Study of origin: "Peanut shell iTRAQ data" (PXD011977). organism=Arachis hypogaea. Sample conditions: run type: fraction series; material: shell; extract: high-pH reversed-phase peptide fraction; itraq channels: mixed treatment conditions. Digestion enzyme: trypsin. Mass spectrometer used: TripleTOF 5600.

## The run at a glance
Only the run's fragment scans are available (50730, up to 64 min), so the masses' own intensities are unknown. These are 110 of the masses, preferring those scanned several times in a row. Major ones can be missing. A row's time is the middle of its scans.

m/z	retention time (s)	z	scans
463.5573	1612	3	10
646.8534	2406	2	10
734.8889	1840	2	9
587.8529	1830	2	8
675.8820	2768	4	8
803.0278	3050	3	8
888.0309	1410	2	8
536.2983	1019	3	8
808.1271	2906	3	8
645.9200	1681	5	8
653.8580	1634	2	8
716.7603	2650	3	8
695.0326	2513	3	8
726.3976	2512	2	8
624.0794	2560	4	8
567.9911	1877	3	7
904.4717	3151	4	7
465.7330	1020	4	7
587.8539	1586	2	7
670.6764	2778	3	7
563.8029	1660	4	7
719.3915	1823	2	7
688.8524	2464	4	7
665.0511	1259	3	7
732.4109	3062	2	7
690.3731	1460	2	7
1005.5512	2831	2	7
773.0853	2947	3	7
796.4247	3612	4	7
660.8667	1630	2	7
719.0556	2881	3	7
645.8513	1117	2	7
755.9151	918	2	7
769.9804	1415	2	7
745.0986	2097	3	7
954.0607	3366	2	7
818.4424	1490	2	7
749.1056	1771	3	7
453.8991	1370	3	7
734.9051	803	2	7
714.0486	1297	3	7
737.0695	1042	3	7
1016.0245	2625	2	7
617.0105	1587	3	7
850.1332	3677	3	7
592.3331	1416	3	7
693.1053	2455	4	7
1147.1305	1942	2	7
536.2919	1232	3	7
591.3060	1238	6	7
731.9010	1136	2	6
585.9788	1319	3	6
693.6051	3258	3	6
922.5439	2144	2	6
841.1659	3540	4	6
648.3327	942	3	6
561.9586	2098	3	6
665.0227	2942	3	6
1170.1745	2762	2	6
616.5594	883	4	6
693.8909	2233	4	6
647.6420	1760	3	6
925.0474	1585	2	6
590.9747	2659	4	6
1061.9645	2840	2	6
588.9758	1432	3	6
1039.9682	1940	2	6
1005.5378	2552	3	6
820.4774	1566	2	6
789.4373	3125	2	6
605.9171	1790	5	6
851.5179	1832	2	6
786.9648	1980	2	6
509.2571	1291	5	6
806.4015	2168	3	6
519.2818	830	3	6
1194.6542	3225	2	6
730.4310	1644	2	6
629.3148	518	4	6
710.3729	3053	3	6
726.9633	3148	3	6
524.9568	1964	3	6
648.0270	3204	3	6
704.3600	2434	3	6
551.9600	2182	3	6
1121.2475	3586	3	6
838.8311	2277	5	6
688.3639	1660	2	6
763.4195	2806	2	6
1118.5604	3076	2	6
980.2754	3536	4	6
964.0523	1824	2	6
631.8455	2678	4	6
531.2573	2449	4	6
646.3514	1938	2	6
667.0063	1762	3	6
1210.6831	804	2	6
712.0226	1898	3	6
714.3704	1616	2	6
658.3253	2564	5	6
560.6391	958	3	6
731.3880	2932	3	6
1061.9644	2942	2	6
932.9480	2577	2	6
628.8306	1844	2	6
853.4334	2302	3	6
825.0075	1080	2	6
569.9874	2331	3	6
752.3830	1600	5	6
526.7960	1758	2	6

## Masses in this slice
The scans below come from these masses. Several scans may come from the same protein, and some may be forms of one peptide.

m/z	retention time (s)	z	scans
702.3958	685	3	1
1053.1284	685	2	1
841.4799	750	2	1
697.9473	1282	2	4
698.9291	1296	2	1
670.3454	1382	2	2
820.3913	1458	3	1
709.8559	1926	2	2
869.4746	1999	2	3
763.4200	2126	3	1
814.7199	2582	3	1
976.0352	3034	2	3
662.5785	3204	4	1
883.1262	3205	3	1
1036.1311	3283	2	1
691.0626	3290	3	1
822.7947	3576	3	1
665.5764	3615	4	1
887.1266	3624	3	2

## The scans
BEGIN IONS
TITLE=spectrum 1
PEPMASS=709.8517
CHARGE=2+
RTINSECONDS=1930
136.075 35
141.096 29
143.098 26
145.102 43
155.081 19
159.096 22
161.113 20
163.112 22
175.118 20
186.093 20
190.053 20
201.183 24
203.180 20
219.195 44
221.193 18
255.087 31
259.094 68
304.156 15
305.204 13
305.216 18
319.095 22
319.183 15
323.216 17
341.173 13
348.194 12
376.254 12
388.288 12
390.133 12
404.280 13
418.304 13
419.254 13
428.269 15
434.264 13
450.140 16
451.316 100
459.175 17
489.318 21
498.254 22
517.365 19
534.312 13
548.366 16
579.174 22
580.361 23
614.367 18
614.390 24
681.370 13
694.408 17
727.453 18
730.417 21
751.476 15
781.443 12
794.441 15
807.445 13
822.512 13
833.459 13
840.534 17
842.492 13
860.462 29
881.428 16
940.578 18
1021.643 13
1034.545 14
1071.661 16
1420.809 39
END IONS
Assignment: (+42.01)-M(+15.99)EMELIYK(+304.21)
Est. probability: 99%
Fragment ions: 136.075 [immonium Y]; 190.053 [b1]; 319.095 [b2]; 390.133 [int EME]; 450.140 [b3]; 451.316 [y1]; 579.174 [b4]; 614.390 [y2]; 727.453 [y3]; 840.534 [y4]

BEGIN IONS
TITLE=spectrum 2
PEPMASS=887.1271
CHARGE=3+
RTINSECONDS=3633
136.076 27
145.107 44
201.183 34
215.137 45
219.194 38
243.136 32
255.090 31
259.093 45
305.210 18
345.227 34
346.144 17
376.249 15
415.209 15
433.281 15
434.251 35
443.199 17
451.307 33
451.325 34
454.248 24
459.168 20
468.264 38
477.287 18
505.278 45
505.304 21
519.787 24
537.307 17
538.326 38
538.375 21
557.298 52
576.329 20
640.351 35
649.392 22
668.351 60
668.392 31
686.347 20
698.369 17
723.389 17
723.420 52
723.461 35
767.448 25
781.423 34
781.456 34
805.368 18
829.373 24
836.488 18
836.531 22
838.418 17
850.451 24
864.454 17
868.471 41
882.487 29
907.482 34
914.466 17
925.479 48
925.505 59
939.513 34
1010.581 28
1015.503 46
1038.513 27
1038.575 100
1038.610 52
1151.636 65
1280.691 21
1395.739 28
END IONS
Assignment: (+304.21)-YSLVDGVIMNTFTDLEPDAVR
Est. probability: 99%
Fragment ions: 136.076 [immonium Y]; 305.210 [cleaved tag]; 345.227 [y3]; 537.307 [b2-H2O]; 557.298 [y5]; 668.392 [b3]; 686.347 [y6]; 767.448 [b4]; 781.423 [y7-H2O]; 882.487 [b5]; 914.466 [y8]; 939.513 [b6]; 1010.581 [a7]; 1015.503 [y9]; 1038.575 [b7]

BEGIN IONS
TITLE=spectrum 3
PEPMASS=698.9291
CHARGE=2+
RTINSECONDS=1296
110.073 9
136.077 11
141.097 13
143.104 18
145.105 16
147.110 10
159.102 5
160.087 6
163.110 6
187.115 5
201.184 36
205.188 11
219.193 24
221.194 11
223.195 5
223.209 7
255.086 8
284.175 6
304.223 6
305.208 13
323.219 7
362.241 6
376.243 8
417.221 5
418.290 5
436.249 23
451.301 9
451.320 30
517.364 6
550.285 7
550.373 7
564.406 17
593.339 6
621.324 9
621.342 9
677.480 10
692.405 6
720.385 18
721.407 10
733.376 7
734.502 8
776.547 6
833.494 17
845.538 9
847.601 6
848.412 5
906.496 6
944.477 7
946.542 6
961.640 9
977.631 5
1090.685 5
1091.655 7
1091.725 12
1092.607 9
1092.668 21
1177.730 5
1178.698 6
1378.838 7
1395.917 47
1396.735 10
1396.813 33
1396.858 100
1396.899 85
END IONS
Assignment: (+304.21)-MNAVLLK(+304.21)
Est. probability: 85%
Fragment ions: 436.249 [b1]; 451.320 [y1]; 564.406 [y2]; 593.339 [a3]; 621.342 [b3]; 677.480 [y3]; 776.547 [y4]; 833.494 [b5]; 847.601 [y5]; 961.640 [y6]

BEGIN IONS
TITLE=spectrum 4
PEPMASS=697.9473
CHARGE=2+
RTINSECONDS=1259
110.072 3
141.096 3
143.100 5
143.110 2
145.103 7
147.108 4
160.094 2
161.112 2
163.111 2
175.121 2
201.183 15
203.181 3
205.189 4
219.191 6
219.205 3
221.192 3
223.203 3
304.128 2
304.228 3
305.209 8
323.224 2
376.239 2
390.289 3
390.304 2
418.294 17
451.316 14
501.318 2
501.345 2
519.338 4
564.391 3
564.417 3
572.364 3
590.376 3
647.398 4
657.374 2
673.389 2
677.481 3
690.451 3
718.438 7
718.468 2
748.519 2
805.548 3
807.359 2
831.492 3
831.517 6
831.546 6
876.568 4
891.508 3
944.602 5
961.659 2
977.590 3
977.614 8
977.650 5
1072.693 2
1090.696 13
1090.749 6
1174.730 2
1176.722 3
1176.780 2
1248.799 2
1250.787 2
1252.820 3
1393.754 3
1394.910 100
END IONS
Assignment: (+304.21)-ITAGALLK(+304.21)
Est. probability: 99%
Fragment ions: 305.209 [cleaved tag]; 390.304 [a1]; 418.294 [b1]; 451.316 [y1]; 519.338 [b2]; 564.391 [y2]; 572.364 [b3-H2O]; 590.376 [b3]; 647.398 [b4]; 677.481 [y3]; 718.438 [b5]; 748.519 [y4]; 805.548 [y5]; 831.517 [b6]; 876.568 [y6]; 944.602 [b7]; 977.614 [y7]; 1394.910 [precursor]

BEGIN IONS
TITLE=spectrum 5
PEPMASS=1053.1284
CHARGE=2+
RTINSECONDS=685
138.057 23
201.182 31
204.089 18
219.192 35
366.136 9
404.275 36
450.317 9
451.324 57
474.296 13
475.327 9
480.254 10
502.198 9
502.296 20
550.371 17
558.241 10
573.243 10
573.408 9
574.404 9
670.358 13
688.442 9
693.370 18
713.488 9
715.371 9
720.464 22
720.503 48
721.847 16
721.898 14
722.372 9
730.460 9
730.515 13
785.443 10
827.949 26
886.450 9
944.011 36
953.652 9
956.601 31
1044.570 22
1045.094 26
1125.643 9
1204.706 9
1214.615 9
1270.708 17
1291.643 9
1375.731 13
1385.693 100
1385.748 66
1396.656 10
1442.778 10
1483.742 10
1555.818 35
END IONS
Assignment: (+304.21)-VAVRPEANEDGIVK(+304.21)
Est. probability: 99%
Fragment ions: 404.275 [b1]; 451.324 [y1]; 475.327 [b2]; 693.370 [b10^2]; 720.503 [y4]; 721.898 [b11^2]; 827.949 [b13^2]; 956.601 [b6]; 1270.708 [b9]; 1375.731 [y10]; 1385.748 [b10]; 1442.778 [b11]; 1555.818 [b12]

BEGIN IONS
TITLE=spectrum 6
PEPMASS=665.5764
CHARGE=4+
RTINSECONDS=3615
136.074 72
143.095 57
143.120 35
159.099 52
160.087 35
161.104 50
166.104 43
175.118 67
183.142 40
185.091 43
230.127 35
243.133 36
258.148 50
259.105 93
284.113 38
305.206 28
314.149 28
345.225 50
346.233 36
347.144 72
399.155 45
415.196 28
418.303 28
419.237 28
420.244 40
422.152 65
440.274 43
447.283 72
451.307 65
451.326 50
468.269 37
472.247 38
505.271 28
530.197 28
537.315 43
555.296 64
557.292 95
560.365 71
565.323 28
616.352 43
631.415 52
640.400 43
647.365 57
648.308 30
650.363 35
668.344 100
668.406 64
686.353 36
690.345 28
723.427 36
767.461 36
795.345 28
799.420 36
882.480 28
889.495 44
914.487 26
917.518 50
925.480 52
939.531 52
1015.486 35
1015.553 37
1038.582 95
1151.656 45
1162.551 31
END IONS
The same neutral mass as scan 2, in a different charge state and at about the same time. Recurring here: scan 2's b4, b5, b7, y3, y5, y6 and y9.
Assignment: (+304.21)-YSLVDGVIMNTFTDLEPDAVR
Est. probability: 99%
Fragment ions: 136.074 [immonium Y]; 175.118 [y1]; 345.225 [y3]; 440.274 [a1]; 468.269 [b1]; 555.296 [b2]; 557.292 [y5]; 640.400 [a3]; 668.344 [y6-H2O]; 686.353 [y6]; 767.461 [b4]; 799.420 [y7]; 882.480 [b5]; 1015.486 [y9]; 1038.582 [b7]; 1151.656 [b8]; 1162.551 [y10]

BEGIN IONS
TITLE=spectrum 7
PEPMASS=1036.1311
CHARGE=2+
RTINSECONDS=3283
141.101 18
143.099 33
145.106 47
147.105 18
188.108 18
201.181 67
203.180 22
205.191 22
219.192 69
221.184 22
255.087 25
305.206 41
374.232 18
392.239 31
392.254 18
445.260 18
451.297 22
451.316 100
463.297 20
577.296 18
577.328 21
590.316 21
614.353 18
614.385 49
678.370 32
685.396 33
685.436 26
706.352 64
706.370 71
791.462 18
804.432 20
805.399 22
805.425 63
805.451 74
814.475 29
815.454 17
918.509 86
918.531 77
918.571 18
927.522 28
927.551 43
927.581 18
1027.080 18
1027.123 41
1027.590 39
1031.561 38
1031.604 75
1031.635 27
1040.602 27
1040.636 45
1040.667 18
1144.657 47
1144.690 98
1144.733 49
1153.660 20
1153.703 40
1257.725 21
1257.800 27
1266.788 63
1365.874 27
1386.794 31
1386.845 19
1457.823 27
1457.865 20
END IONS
Assignment: (+304.21)-SANEVLLIIEAYK(+304.21)
Est. probability: 99%
Fragment ions: 392.239 [b1]; 451.316 [y1]; 577.328 [b3]; 614.385 [y2]; 678.370 [a4]; 706.370 [b4]; 805.425 [b5]; 814.475 [y4]; 918.509 [b6]; 927.551 [y5]; 1027.123 [precursor-H2O^2]; 1027.590 [precursor-NH3^2]; 1031.604 [b7]; 1040.636 [y6]; 1144.690 [b8]; 1153.703 [y7]; 1266.788 [y8]; 1365.874 [y9]; 1386.794 [b10]; 1457.865 [b11]

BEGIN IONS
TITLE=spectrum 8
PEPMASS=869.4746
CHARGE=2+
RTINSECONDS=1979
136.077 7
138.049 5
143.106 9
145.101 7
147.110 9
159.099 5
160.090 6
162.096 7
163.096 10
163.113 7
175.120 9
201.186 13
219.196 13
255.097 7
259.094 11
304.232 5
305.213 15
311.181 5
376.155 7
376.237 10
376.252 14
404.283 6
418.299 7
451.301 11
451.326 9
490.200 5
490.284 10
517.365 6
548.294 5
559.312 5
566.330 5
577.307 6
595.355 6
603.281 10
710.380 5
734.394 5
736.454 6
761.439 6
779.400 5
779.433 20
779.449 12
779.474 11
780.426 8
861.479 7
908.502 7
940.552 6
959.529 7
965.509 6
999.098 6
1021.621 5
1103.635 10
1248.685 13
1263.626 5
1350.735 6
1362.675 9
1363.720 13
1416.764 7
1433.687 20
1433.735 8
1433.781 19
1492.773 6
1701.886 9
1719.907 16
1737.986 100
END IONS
Assignment: (+304.21)-ANSGPLDQYLSLR
Est. probability: 90%
Fragment ions: 136.077 [immonium Y]; 175.120 [y1]; 305.213 [cleaved tag]; 376.252 [b1]; 490.284 [b2]; 559.312 [b3-H2O]; 761.439 [y6-H2O]; 779.433 [y6]; 959.529 [b7]; 1362.675 [y12]; 1363.720 [b10]; 1433.735 [b11-NH3]

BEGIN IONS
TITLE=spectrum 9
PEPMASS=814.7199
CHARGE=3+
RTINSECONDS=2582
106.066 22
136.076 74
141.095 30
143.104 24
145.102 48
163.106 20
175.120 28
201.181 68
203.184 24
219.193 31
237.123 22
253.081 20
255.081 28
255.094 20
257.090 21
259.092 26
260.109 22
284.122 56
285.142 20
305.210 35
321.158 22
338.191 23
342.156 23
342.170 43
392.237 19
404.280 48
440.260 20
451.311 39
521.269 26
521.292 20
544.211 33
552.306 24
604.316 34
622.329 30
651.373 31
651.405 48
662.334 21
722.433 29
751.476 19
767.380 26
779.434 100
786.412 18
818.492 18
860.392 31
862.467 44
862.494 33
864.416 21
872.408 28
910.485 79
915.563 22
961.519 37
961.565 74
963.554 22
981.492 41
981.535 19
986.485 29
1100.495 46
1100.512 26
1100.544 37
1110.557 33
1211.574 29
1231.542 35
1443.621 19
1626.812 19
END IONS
Assignment: (+304.21)-SETYSNNMTEAMGAVLTYR
Est. probability: 99%
Fragment ions: 136.076 [immonium Y]; 175.120 [y1]; 305.210 [cleaved tag]; 321.158 [y2-NH3]; 392.237 [b1]; 521.292 [b2]; 552.306 [y4]; 604.316 [b3-H2O]; 622.329 [b3]; 651.373 [y5]; 722.433 [y6]; 767.380 [b4-H2O]; 779.434 [y7]; 910.485 [y8]; 981.535 [y9]; 986.485 [b6]; 1100.512 [b7]; 1110.557 [y10]; 1231.542 [b8]; 1443.621 [b10-H2O]

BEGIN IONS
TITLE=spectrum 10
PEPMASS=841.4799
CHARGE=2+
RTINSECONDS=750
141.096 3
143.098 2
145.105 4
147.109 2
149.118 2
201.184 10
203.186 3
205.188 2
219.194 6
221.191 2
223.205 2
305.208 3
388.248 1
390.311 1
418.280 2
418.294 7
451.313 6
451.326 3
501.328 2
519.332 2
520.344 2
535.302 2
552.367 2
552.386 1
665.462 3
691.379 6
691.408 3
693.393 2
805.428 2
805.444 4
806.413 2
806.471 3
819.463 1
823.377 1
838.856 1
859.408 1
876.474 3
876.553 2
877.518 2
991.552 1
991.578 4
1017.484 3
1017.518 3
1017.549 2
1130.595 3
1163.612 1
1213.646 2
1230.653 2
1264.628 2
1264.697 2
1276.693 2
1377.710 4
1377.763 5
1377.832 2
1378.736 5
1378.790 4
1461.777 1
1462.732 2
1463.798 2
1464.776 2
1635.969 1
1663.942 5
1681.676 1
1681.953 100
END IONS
Assignment: (+304.21)-LTGDNPDLTK(+304.21)
Est. probability: 90%
Fragment ions: 418.294 [b1]; 451.313 [y1]; 501.328 [b2-H2O]; 552.367 [y2]; 665.462 [y3]; 805.428 [b5]; 877.518 [y5]; 991.578 [y6]; 1017.518 [b7]; 1130.595 [b8]; 1163.612 [y8]; 1213.646 [b9-H2O]; 1681.953 [precursor]

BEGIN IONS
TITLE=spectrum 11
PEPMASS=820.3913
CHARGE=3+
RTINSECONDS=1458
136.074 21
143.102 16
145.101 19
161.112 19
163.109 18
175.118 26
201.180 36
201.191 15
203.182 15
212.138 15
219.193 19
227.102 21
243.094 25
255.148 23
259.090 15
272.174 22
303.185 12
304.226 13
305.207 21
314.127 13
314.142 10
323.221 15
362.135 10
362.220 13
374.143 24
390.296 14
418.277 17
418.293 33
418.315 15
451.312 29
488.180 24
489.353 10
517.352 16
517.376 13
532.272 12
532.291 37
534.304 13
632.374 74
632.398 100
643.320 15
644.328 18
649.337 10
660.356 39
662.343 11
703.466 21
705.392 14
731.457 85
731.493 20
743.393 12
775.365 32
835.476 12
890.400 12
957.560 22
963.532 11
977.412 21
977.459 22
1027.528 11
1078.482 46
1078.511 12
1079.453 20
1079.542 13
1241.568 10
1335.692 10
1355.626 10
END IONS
Assignment: (+304.21)-LVDVPEM(+15.99)NYTSDDQPYPR
Est. probability: 99%
Fragment ions: 136.074 [immonium Y]; 175.118 [y1]; 255.148 [y2-NH3]; 272.174 [y2]; 390.296 [a1]; 418.293 [b1]; 488.180 [int PEM(+15.99)N]; 532.291 [y4]; 632.398 [b3]; 643.320 [y5-NH3]; 660.356 [y5]; 703.466 [a4]; 731.457 [b4]; 775.365 [y6]; 890.400 [y7]; 957.560 [b6]; 1078.482 [y9]; 1241.568 [y10]

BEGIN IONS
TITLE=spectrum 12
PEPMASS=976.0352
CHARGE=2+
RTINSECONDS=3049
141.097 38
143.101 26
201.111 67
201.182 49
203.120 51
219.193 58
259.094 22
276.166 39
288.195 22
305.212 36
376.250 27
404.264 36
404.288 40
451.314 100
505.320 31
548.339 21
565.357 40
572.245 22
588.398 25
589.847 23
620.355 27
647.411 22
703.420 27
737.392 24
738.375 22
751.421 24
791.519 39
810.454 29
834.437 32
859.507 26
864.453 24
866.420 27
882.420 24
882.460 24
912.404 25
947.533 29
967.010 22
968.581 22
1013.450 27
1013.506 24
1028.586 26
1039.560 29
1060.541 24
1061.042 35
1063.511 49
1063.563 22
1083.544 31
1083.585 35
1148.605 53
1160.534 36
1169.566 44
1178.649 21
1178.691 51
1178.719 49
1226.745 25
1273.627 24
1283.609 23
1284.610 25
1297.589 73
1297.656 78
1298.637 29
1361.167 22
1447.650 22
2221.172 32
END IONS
Assignment: (+304.21)-VTDMMYDLINK(+304.21)
Est. probability: 99%
Fragment ions: 305.212 [cleaved tag]; 404.288 [b1]; 451.314 [y1]; 505.320 [b2]; 548.339 [y2-NH3]; 565.357 [y2]; 620.355 [b3]; 791.519 [y4]; 882.420 [b5]; 967.010 [precursor-H2O^2]; 1160.534 [b7]; 1273.627 [b8]

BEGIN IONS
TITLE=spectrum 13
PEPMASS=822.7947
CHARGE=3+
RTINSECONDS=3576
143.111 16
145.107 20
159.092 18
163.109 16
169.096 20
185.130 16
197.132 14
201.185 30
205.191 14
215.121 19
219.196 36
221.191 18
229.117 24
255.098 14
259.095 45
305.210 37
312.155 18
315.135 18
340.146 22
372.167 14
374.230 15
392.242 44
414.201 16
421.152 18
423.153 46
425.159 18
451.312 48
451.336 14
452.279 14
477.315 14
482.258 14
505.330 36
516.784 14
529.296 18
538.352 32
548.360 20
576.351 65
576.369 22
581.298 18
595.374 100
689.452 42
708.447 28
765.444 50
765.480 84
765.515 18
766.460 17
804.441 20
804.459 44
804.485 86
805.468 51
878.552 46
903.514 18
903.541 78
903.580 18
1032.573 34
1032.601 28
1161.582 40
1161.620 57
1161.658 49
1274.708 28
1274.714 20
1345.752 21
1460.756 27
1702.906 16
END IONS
Assignment: (+304.21)-SIALDVEELADQLGLGSK(+304.21)
Est. probability: 99%
Fragment ions: 185.130 [int IA]; 229.117 [int LD]; 305.210 [cleaved tag]; 374.230 [y5-H2O^2]; 392.242 [b1]; 414.201 [int DQLG]; 451.312 [y1]; 505.330 [b2]; 538.352 [y2]; 548.360 [a3]; 576.369 [b3]; 595.374 [y3]; 689.452 [b4]; 708.447 [y4]; 765.480 [y5]; 804.485 [b5]; 878.552 [y6]; 903.541 [b6]; 1032.601 [b7]; 1161.620 [b8]; 1274.714 [b9]; 1345.752 [b10]; 1460.756 [b11]

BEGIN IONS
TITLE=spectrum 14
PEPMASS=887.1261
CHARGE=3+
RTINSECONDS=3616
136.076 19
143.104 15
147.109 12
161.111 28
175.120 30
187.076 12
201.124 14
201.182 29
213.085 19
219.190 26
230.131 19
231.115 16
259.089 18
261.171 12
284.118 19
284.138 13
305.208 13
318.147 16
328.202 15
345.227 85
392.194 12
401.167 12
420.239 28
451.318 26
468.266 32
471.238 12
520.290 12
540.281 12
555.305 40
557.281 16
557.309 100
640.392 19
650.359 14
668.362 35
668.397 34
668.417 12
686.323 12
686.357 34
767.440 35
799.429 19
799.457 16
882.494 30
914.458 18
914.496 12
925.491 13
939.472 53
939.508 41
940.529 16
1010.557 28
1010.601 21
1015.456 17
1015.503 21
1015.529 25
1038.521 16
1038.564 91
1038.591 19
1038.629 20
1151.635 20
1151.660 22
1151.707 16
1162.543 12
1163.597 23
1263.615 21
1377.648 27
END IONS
The same precursor as scan 2 and at about the same time. Shared peaks include scan 2's b5, b6, b7, y3, y5, y6, y8 and y9.
Assignment: (+304.21)-YSLVDGVIMNTFTDLEPDAVR
Est. probability: 99%
Fragment ions: 136.076 [immonium Y]; 175.120 [y1]; 201.124 [int SL]; 213.085 [int PD]; 328.202 [y3-NH3]; 345.227 [y3]; 540.281 [y5-NH3]; 555.305 [b2]; 557.309 [y5]; 640.392 [a3]; 668.397 [b3]; 686.357 [y6]; 799.429 [y7]; 882.494 [b5]; 914.458 [y8]; 939.508 [b6]; 1015.503 [y9]; 1038.564 [b7]; 1151.660 [b8]; 1263.615 [y11]; 1377.648 [y12]

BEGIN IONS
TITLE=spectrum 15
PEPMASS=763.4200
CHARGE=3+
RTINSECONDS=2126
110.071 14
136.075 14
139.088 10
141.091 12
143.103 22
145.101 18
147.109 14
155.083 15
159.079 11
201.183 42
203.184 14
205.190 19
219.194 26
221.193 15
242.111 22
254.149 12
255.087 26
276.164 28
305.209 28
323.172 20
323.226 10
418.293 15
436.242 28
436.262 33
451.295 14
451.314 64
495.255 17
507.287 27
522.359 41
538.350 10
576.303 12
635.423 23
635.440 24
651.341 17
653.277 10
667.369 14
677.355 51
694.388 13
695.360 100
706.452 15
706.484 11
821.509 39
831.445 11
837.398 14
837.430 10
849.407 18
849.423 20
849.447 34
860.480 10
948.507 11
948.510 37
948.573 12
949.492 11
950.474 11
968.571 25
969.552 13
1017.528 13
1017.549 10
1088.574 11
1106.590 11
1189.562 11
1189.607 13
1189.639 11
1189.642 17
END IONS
Assignment: (+304.21)-MASTPGVSATLFN(+0.98)ALAK(+304.21)
Est. probability: 99%
Fragment ions: 155.083 [int PG]; 254.149 [int PGV]; 451.314 [y1]; 507.287 [b2]; 522.359 [y2]; 576.303 [b3-H2O]; 635.440 [y3]; 677.355 [b4-H2O]; 695.360 [b4]; 706.484 [y4]; 821.509 [y5]; 831.445 [b6-H2O]; 849.447 [b6]; 948.510 [b7]; 968.571 [y6]; 1017.528 [b8-H2O]; 1088.574 [b9-H2O]; 1106.590 [b9]; 1189.607 [b10-H2O]

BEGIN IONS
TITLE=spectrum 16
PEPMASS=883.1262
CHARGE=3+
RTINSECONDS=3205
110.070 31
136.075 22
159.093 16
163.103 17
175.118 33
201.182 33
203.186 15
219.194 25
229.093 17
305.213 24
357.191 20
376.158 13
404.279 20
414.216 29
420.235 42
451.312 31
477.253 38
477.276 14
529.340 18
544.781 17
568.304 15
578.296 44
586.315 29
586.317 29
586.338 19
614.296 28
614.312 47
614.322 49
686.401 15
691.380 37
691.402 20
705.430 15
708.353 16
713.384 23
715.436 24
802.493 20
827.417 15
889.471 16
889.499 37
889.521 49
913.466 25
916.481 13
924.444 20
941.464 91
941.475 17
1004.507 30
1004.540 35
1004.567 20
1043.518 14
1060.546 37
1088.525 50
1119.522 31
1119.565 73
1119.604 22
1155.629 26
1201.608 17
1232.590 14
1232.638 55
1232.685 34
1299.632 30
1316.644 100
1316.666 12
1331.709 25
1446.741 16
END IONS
Assignment: (+304.21)-DGHVNNFLDVLDDSSSVGALLR
Est. probability: 99%
Fragment ions: 110.070 [immonium H]; 175.118 [y1]; 229.093 [int NN]; 305.213 [cleaved tag]; 357.191 [b4^2]; 376.158 [int NNF]; 414.216 [b5^2]; 420.235 [b1]; 477.253 [b2]; 529.340 [y5]; 544.781 [b7^2]; 586.317 [a3]; 614.322 [b3]; 708.353 [b10^2]; 713.384 [b4]; 715.436 [y7]; 802.493 [y8]; 827.417 [b5]; 889.499 [y9]; 924.444 [b6-NH3]; 941.475 [b6]; 1004.540 [y10]; 1060.546 [a7]; 1088.525 [b7]; 1119.565 [y11]; 1201.608 [b8]; 1232.638 [y12]; 1299.632 [b9-NH3]; 1316.644 [b9]; 1331.709 [y13]; 1446.741 [y14]

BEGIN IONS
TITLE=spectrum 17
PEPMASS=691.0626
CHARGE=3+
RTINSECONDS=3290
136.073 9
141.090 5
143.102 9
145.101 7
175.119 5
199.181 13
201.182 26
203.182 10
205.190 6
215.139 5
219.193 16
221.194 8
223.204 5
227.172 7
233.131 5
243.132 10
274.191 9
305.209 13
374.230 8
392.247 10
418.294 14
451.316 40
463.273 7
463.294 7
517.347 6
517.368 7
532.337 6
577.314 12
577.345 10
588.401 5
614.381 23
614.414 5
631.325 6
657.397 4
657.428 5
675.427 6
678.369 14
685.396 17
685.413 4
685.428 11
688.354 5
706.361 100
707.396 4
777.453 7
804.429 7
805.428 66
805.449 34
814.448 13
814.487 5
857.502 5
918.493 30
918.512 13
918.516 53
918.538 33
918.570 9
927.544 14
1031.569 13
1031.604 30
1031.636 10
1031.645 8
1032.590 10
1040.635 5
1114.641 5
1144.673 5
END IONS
The same neutral mass as scan 7, in a different charge state and at about the same time. Recurring here: scan 7's b5, b6, b7, b8, y1, y2, y5 and y6.
Assignment: (+304.21)-SANEVLLIIEAYK(+304.21)
Est. probability: 99%
Fragment ions: 136.073 [immonium Y]; 215.139 [int IE-CO]; 227.172 [int LL]; 243.132 [int IE]; 305.209 [cleaved tag]; 392.247 [b1]; 451.316 [y1]; 463.273 [b2]; 577.314 [b3]; 577.345 [y7^2]; 614.381 [y2]; 678.369 [a4]; 685.396 [precursor-NH3^3]; 685.413 [y3]; 688.354 [b4-H2O]; 706.361 [b4]; 805.428 [b5]; 814.448 [y4]; 918.516 [b6]; 927.544 [y5]; 1031.604 [b7]; 1040.635 [y6]; 1144.673 [b8]

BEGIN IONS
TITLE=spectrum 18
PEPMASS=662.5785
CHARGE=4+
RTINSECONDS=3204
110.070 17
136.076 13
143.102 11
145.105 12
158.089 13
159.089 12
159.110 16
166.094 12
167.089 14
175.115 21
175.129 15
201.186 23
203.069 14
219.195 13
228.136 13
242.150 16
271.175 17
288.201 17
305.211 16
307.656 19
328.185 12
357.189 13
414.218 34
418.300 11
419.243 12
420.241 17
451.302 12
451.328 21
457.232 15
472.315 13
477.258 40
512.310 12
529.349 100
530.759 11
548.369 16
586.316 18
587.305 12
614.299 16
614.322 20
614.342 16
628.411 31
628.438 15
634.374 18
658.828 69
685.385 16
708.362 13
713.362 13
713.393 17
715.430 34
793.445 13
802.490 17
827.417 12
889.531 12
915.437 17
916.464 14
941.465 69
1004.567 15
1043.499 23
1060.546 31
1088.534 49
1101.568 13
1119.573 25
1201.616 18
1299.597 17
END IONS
The same neutral mass as scan 16, in a different charge state and at about the same time. The peaks in common include that scan's b5^2, b6, b7, b8, b10^2, y5, y8 and y11.
Assignment: (+304.21)-DGHVNNFLDVLDDSSSVGALLR
Est. probability: 99%
Fragment ions: 110.070 [immonium H]; 242.150 [int GAL]; 271.175 [y2-NH3]; 288.201 [y2]; 305.211 [cleaved tag]; 328.185 [int LDV]; 414.218 [b5^2]; 420.241 [b1]; 472.315 [y4]; 477.258 [b2]; 512.310 [y5-NH3]; 529.349 [y5]; 586.316 [a3]; 614.322 [b3]; 628.411 [y6]; 658.828 [b9^2]; 708.362 [b10^2]; 713.393 [b4]; 802.490 [y8]; 827.417 [b5]; 941.465 [b6]; 1060.546 [a7]; 1088.534 [b7]; 1101.568 [y11-H2O]; 1119.573 [y11]; 1201.616 [b8]

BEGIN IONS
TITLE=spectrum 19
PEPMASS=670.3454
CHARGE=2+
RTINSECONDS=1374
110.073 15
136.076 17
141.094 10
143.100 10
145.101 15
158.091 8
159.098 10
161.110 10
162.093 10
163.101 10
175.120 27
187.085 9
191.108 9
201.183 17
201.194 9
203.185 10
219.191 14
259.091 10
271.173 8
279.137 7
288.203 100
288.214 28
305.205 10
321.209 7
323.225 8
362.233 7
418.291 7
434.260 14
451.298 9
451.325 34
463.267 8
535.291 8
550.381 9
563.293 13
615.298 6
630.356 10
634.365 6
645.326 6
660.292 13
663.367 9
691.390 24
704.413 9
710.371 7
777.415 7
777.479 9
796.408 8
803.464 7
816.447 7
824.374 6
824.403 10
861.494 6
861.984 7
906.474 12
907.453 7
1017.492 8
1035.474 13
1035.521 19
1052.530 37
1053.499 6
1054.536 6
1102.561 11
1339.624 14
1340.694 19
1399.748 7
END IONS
Assignment: (+304.21)-EEFNIDLR
Est. probability: 99%
Fragment ions: 158.091 [y1-NH3]; 175.120 [y1]; 271.173 [y2-NH3]; 288.203 [y2]; 434.260 [b1]; 563.293 [b2]; 630.356 [y5]; 710.371 [b3]; 777.415 [y6]; 824.403 [b4]; 906.474 [y7]; 1035.474 [b6-NH3]; 1052.530 [b6]

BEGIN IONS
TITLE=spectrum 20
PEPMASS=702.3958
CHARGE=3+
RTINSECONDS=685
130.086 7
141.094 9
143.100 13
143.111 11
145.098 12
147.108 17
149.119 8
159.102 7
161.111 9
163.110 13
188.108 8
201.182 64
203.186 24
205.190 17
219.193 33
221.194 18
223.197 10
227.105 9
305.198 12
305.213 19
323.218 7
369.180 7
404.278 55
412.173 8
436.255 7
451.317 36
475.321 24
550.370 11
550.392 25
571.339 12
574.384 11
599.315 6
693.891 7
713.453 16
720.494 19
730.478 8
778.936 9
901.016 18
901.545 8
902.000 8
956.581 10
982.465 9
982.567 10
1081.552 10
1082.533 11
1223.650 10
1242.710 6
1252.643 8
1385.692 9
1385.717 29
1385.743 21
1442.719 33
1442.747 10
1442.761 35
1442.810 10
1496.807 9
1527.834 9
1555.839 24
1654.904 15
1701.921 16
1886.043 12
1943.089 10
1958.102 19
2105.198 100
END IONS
Same neutral mass as scan 5, at another charge and at about the same time. Recurring here: that scan's b1, b2, b6, b10, b11, b12, y1 and y4.
Assignment: (+304.21)-VAVRPEANEDGIVK(+304.21)
Est. probability: 99%
Fragment ions: 305.213 [cleaved tag]; 404.278 [b1]; 451.317 [y1]; 475.321 [b2]; 550.392 [y2]; 571.339 [b8^2]; 574.384 [b3]; 713.453 [b4-NH3]; 720.494 [y4]; 730.478 [b4]; 956.581 [b6]; 1385.743 [b10]; 1442.761 [b11]; 1527.834 [a12]; 1555.839 [b12]; 1654.904 [b13]; 1701.921 [y13]

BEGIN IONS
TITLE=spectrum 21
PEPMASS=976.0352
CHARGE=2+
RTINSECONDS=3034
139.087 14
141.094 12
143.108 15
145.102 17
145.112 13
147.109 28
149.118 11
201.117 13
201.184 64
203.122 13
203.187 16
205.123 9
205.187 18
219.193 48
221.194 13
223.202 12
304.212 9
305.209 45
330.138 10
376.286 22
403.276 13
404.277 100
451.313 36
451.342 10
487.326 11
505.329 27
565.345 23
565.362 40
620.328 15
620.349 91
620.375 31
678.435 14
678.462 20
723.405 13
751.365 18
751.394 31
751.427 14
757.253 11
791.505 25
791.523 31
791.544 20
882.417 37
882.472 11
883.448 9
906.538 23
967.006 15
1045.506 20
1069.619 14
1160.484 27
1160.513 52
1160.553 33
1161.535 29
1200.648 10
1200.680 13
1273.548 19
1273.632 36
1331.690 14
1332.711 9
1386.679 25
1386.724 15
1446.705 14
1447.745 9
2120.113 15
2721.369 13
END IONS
The same precursor as scan 12 and at about the same time. The peaks in common include that scan's b2, b3, b5, b7, b8, y1, y2 and y4.
Assignment: (+304.21)-VTDMMYDLINK(+304.21)
Est. probability: 99%
Fragment ions: 305.209 [cleaved tag]; 376.286 [a1]; 404.277 [b1]; 451.313 [y1]; 487.326 [b2-H2O]; 505.329 [b2]; 565.362 [y2]; 620.349 [b3]; 678.435 [y3]; 751.394 [b4]; 791.523 [y4]; 882.417 [b5]; 906.538 [y5]; 967.006 [precursor-H2O^2]; 1045.506 [b6]; 1069.619 [y6]; 1160.513 [b7]; 1200.648 [y7]; 1273.632 [b8]; 1331.690 [y8]; 1386.679 [b9]; 1446.705 [y9]

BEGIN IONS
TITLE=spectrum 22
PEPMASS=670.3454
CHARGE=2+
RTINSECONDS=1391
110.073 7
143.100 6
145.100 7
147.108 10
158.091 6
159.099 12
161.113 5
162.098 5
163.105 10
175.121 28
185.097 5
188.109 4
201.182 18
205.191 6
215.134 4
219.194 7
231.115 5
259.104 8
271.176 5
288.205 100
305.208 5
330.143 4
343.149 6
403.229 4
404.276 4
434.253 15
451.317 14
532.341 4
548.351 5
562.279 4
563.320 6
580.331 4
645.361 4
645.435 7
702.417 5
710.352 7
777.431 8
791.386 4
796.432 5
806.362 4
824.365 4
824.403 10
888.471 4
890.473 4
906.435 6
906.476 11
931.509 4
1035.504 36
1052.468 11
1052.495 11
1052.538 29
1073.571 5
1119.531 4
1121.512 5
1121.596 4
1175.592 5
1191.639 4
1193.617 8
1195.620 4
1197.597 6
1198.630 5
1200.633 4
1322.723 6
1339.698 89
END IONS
Same precursor as scan 19 and at about the same time. Shared peaks include scan 19's b1, b4, b6, y1, y2, y6 and y7.
Assignment: (+304.21)-EEFNIDLR
Est. probability: 99%
Fragment ions: 158.091 [y1-NH3]; 175.121 [y1]; 271.176 [y2-NH3]; 288.205 [y2]; 403.229 [y3]; 434.253 [b1]; 710.352 [b3]; 777.431 [y6]; 824.403 [b4]; 888.471 [y7-H2O]; 906.476 [y7]; 1035.504 [b6-NH3]; 1052.538 [b6]

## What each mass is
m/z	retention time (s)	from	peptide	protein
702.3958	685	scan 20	(+304.21)-VAVRPEANEDGIVK(+304.21)	Glycosyltransferase (A0A445ADB1)
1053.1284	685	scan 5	(+304.21)-VAVRPEANEDGIVK(+304.21)	Glycosyltransferase (A0A445ADB1)
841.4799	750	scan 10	(+304.21)-LTGDNPDLTK(+304.21)	Dual specificity protein phosphatase 4 (A0A6B9VD77)
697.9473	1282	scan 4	(+304.21)-ITAGALLK(+304.21)	DUF3700 domain-containing protein (A0A445DK59)
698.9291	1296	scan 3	(+304.21)-MNAVLLK(+304.21)	Glycosyltransferase (A0A445ADB1)
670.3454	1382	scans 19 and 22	(+304.21)-EEFNIDLR	ACT domain-containing protein (A0A445AAT5)
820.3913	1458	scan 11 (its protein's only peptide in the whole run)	(+304.21)-LVDVPEM(+15.99)NYTSDDQPYPR	Long-chain-fatty-acid--CoA ligase (A0A444Z7I1) (rests on one peptide)
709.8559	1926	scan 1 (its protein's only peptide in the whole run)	(+42.01)-M(+15.99)EMELIYK(+304.21)	BAHD acyltransferase (A0A444ZS56) (rests on one peptide)
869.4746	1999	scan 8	(+304.21)-ANSGPLDQYLSLR	ACT domain-containing protein (A0A445AAT5)
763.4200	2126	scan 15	(+304.21)-MASTPGVSATLFN(+0.98)ALAK(+304.21)	ACT domain-containing protein (A0A445AAT5)
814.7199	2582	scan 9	(+304.21)-SETYSNNMTEAMGAVLTYR	Dual specificity protein phosphatase 4 (A0A6B9VD77)
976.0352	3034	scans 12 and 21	(+304.21)-VTDMMYDLINK(+304.21)	ACT domain-containing protein (A0A445AAT5)
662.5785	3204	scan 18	(+304.21)-DGHVNNFLDVLDDSSSVGALLR	Dual specificity protein phosphatase 4 (A0A6B9VD77)
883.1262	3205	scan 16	(+304.21)-DGHVNNFLDVLDDSSSVGALLR	Dual specificity protein phosphatase 4 (A0A6B9VD77)
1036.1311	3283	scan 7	(+304.21)-SANEVLLIIEAYK(+304.21)	DUF3700 domain-containing protein (A0A445DK59)
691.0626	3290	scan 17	(+304.21)-SANEVLLIIEAYK(+304.21)	DUF3700 domain-containing protein (A0A445DK59)
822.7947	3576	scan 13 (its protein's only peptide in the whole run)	(+304.21)-SIALDVEELADQLGLGSK(+304.21)	AB hydrolase-1 domain-containing protein (A0A445E760) (rests on one peptide)
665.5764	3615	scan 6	(+304.21)-YSLVDGVIMNTFTDLEPDAVR	Glycosyltransferase (A0A445ADB1)
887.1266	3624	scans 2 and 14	(+304.21)-YSLVDGVIMNTFTDLEPDAVR	Glycosyltransferase (A0A445ADB1)

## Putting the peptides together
- Scans 2, 3, 5, 6, 14 and 20: 3 peptides of Glycosyltransferase (Ahy_B02g057912, A0A445ADB1). These scans cover residues 211-231, 400-406 and 411-424 of its 465 residues.
- Scans 4, 7 and 17: 2 peptides of DUF3700 domain-containing protein (Ahy_A04g021262, A0A445DK59). These scans cover residues 28-35 and 99-111 of its 236 residues.
- Scans 8, 12, 15, 19, 21 and 22: 4 peptides of ACT domain-containing protein (Ahy_B03g068763, A0A445AAT5). These scans cover residues 132-142, 514-530, 601-608 and 691-703 of its 932 residues.
- Scans 9, 10, 16 and 18: 3 peptides of Dual specificity protein phosphatase 4 (DS421_19g663210, A0A6B9VD77). These scans cover residues 68-86, 323-344 and 347-356 of its 375 residues.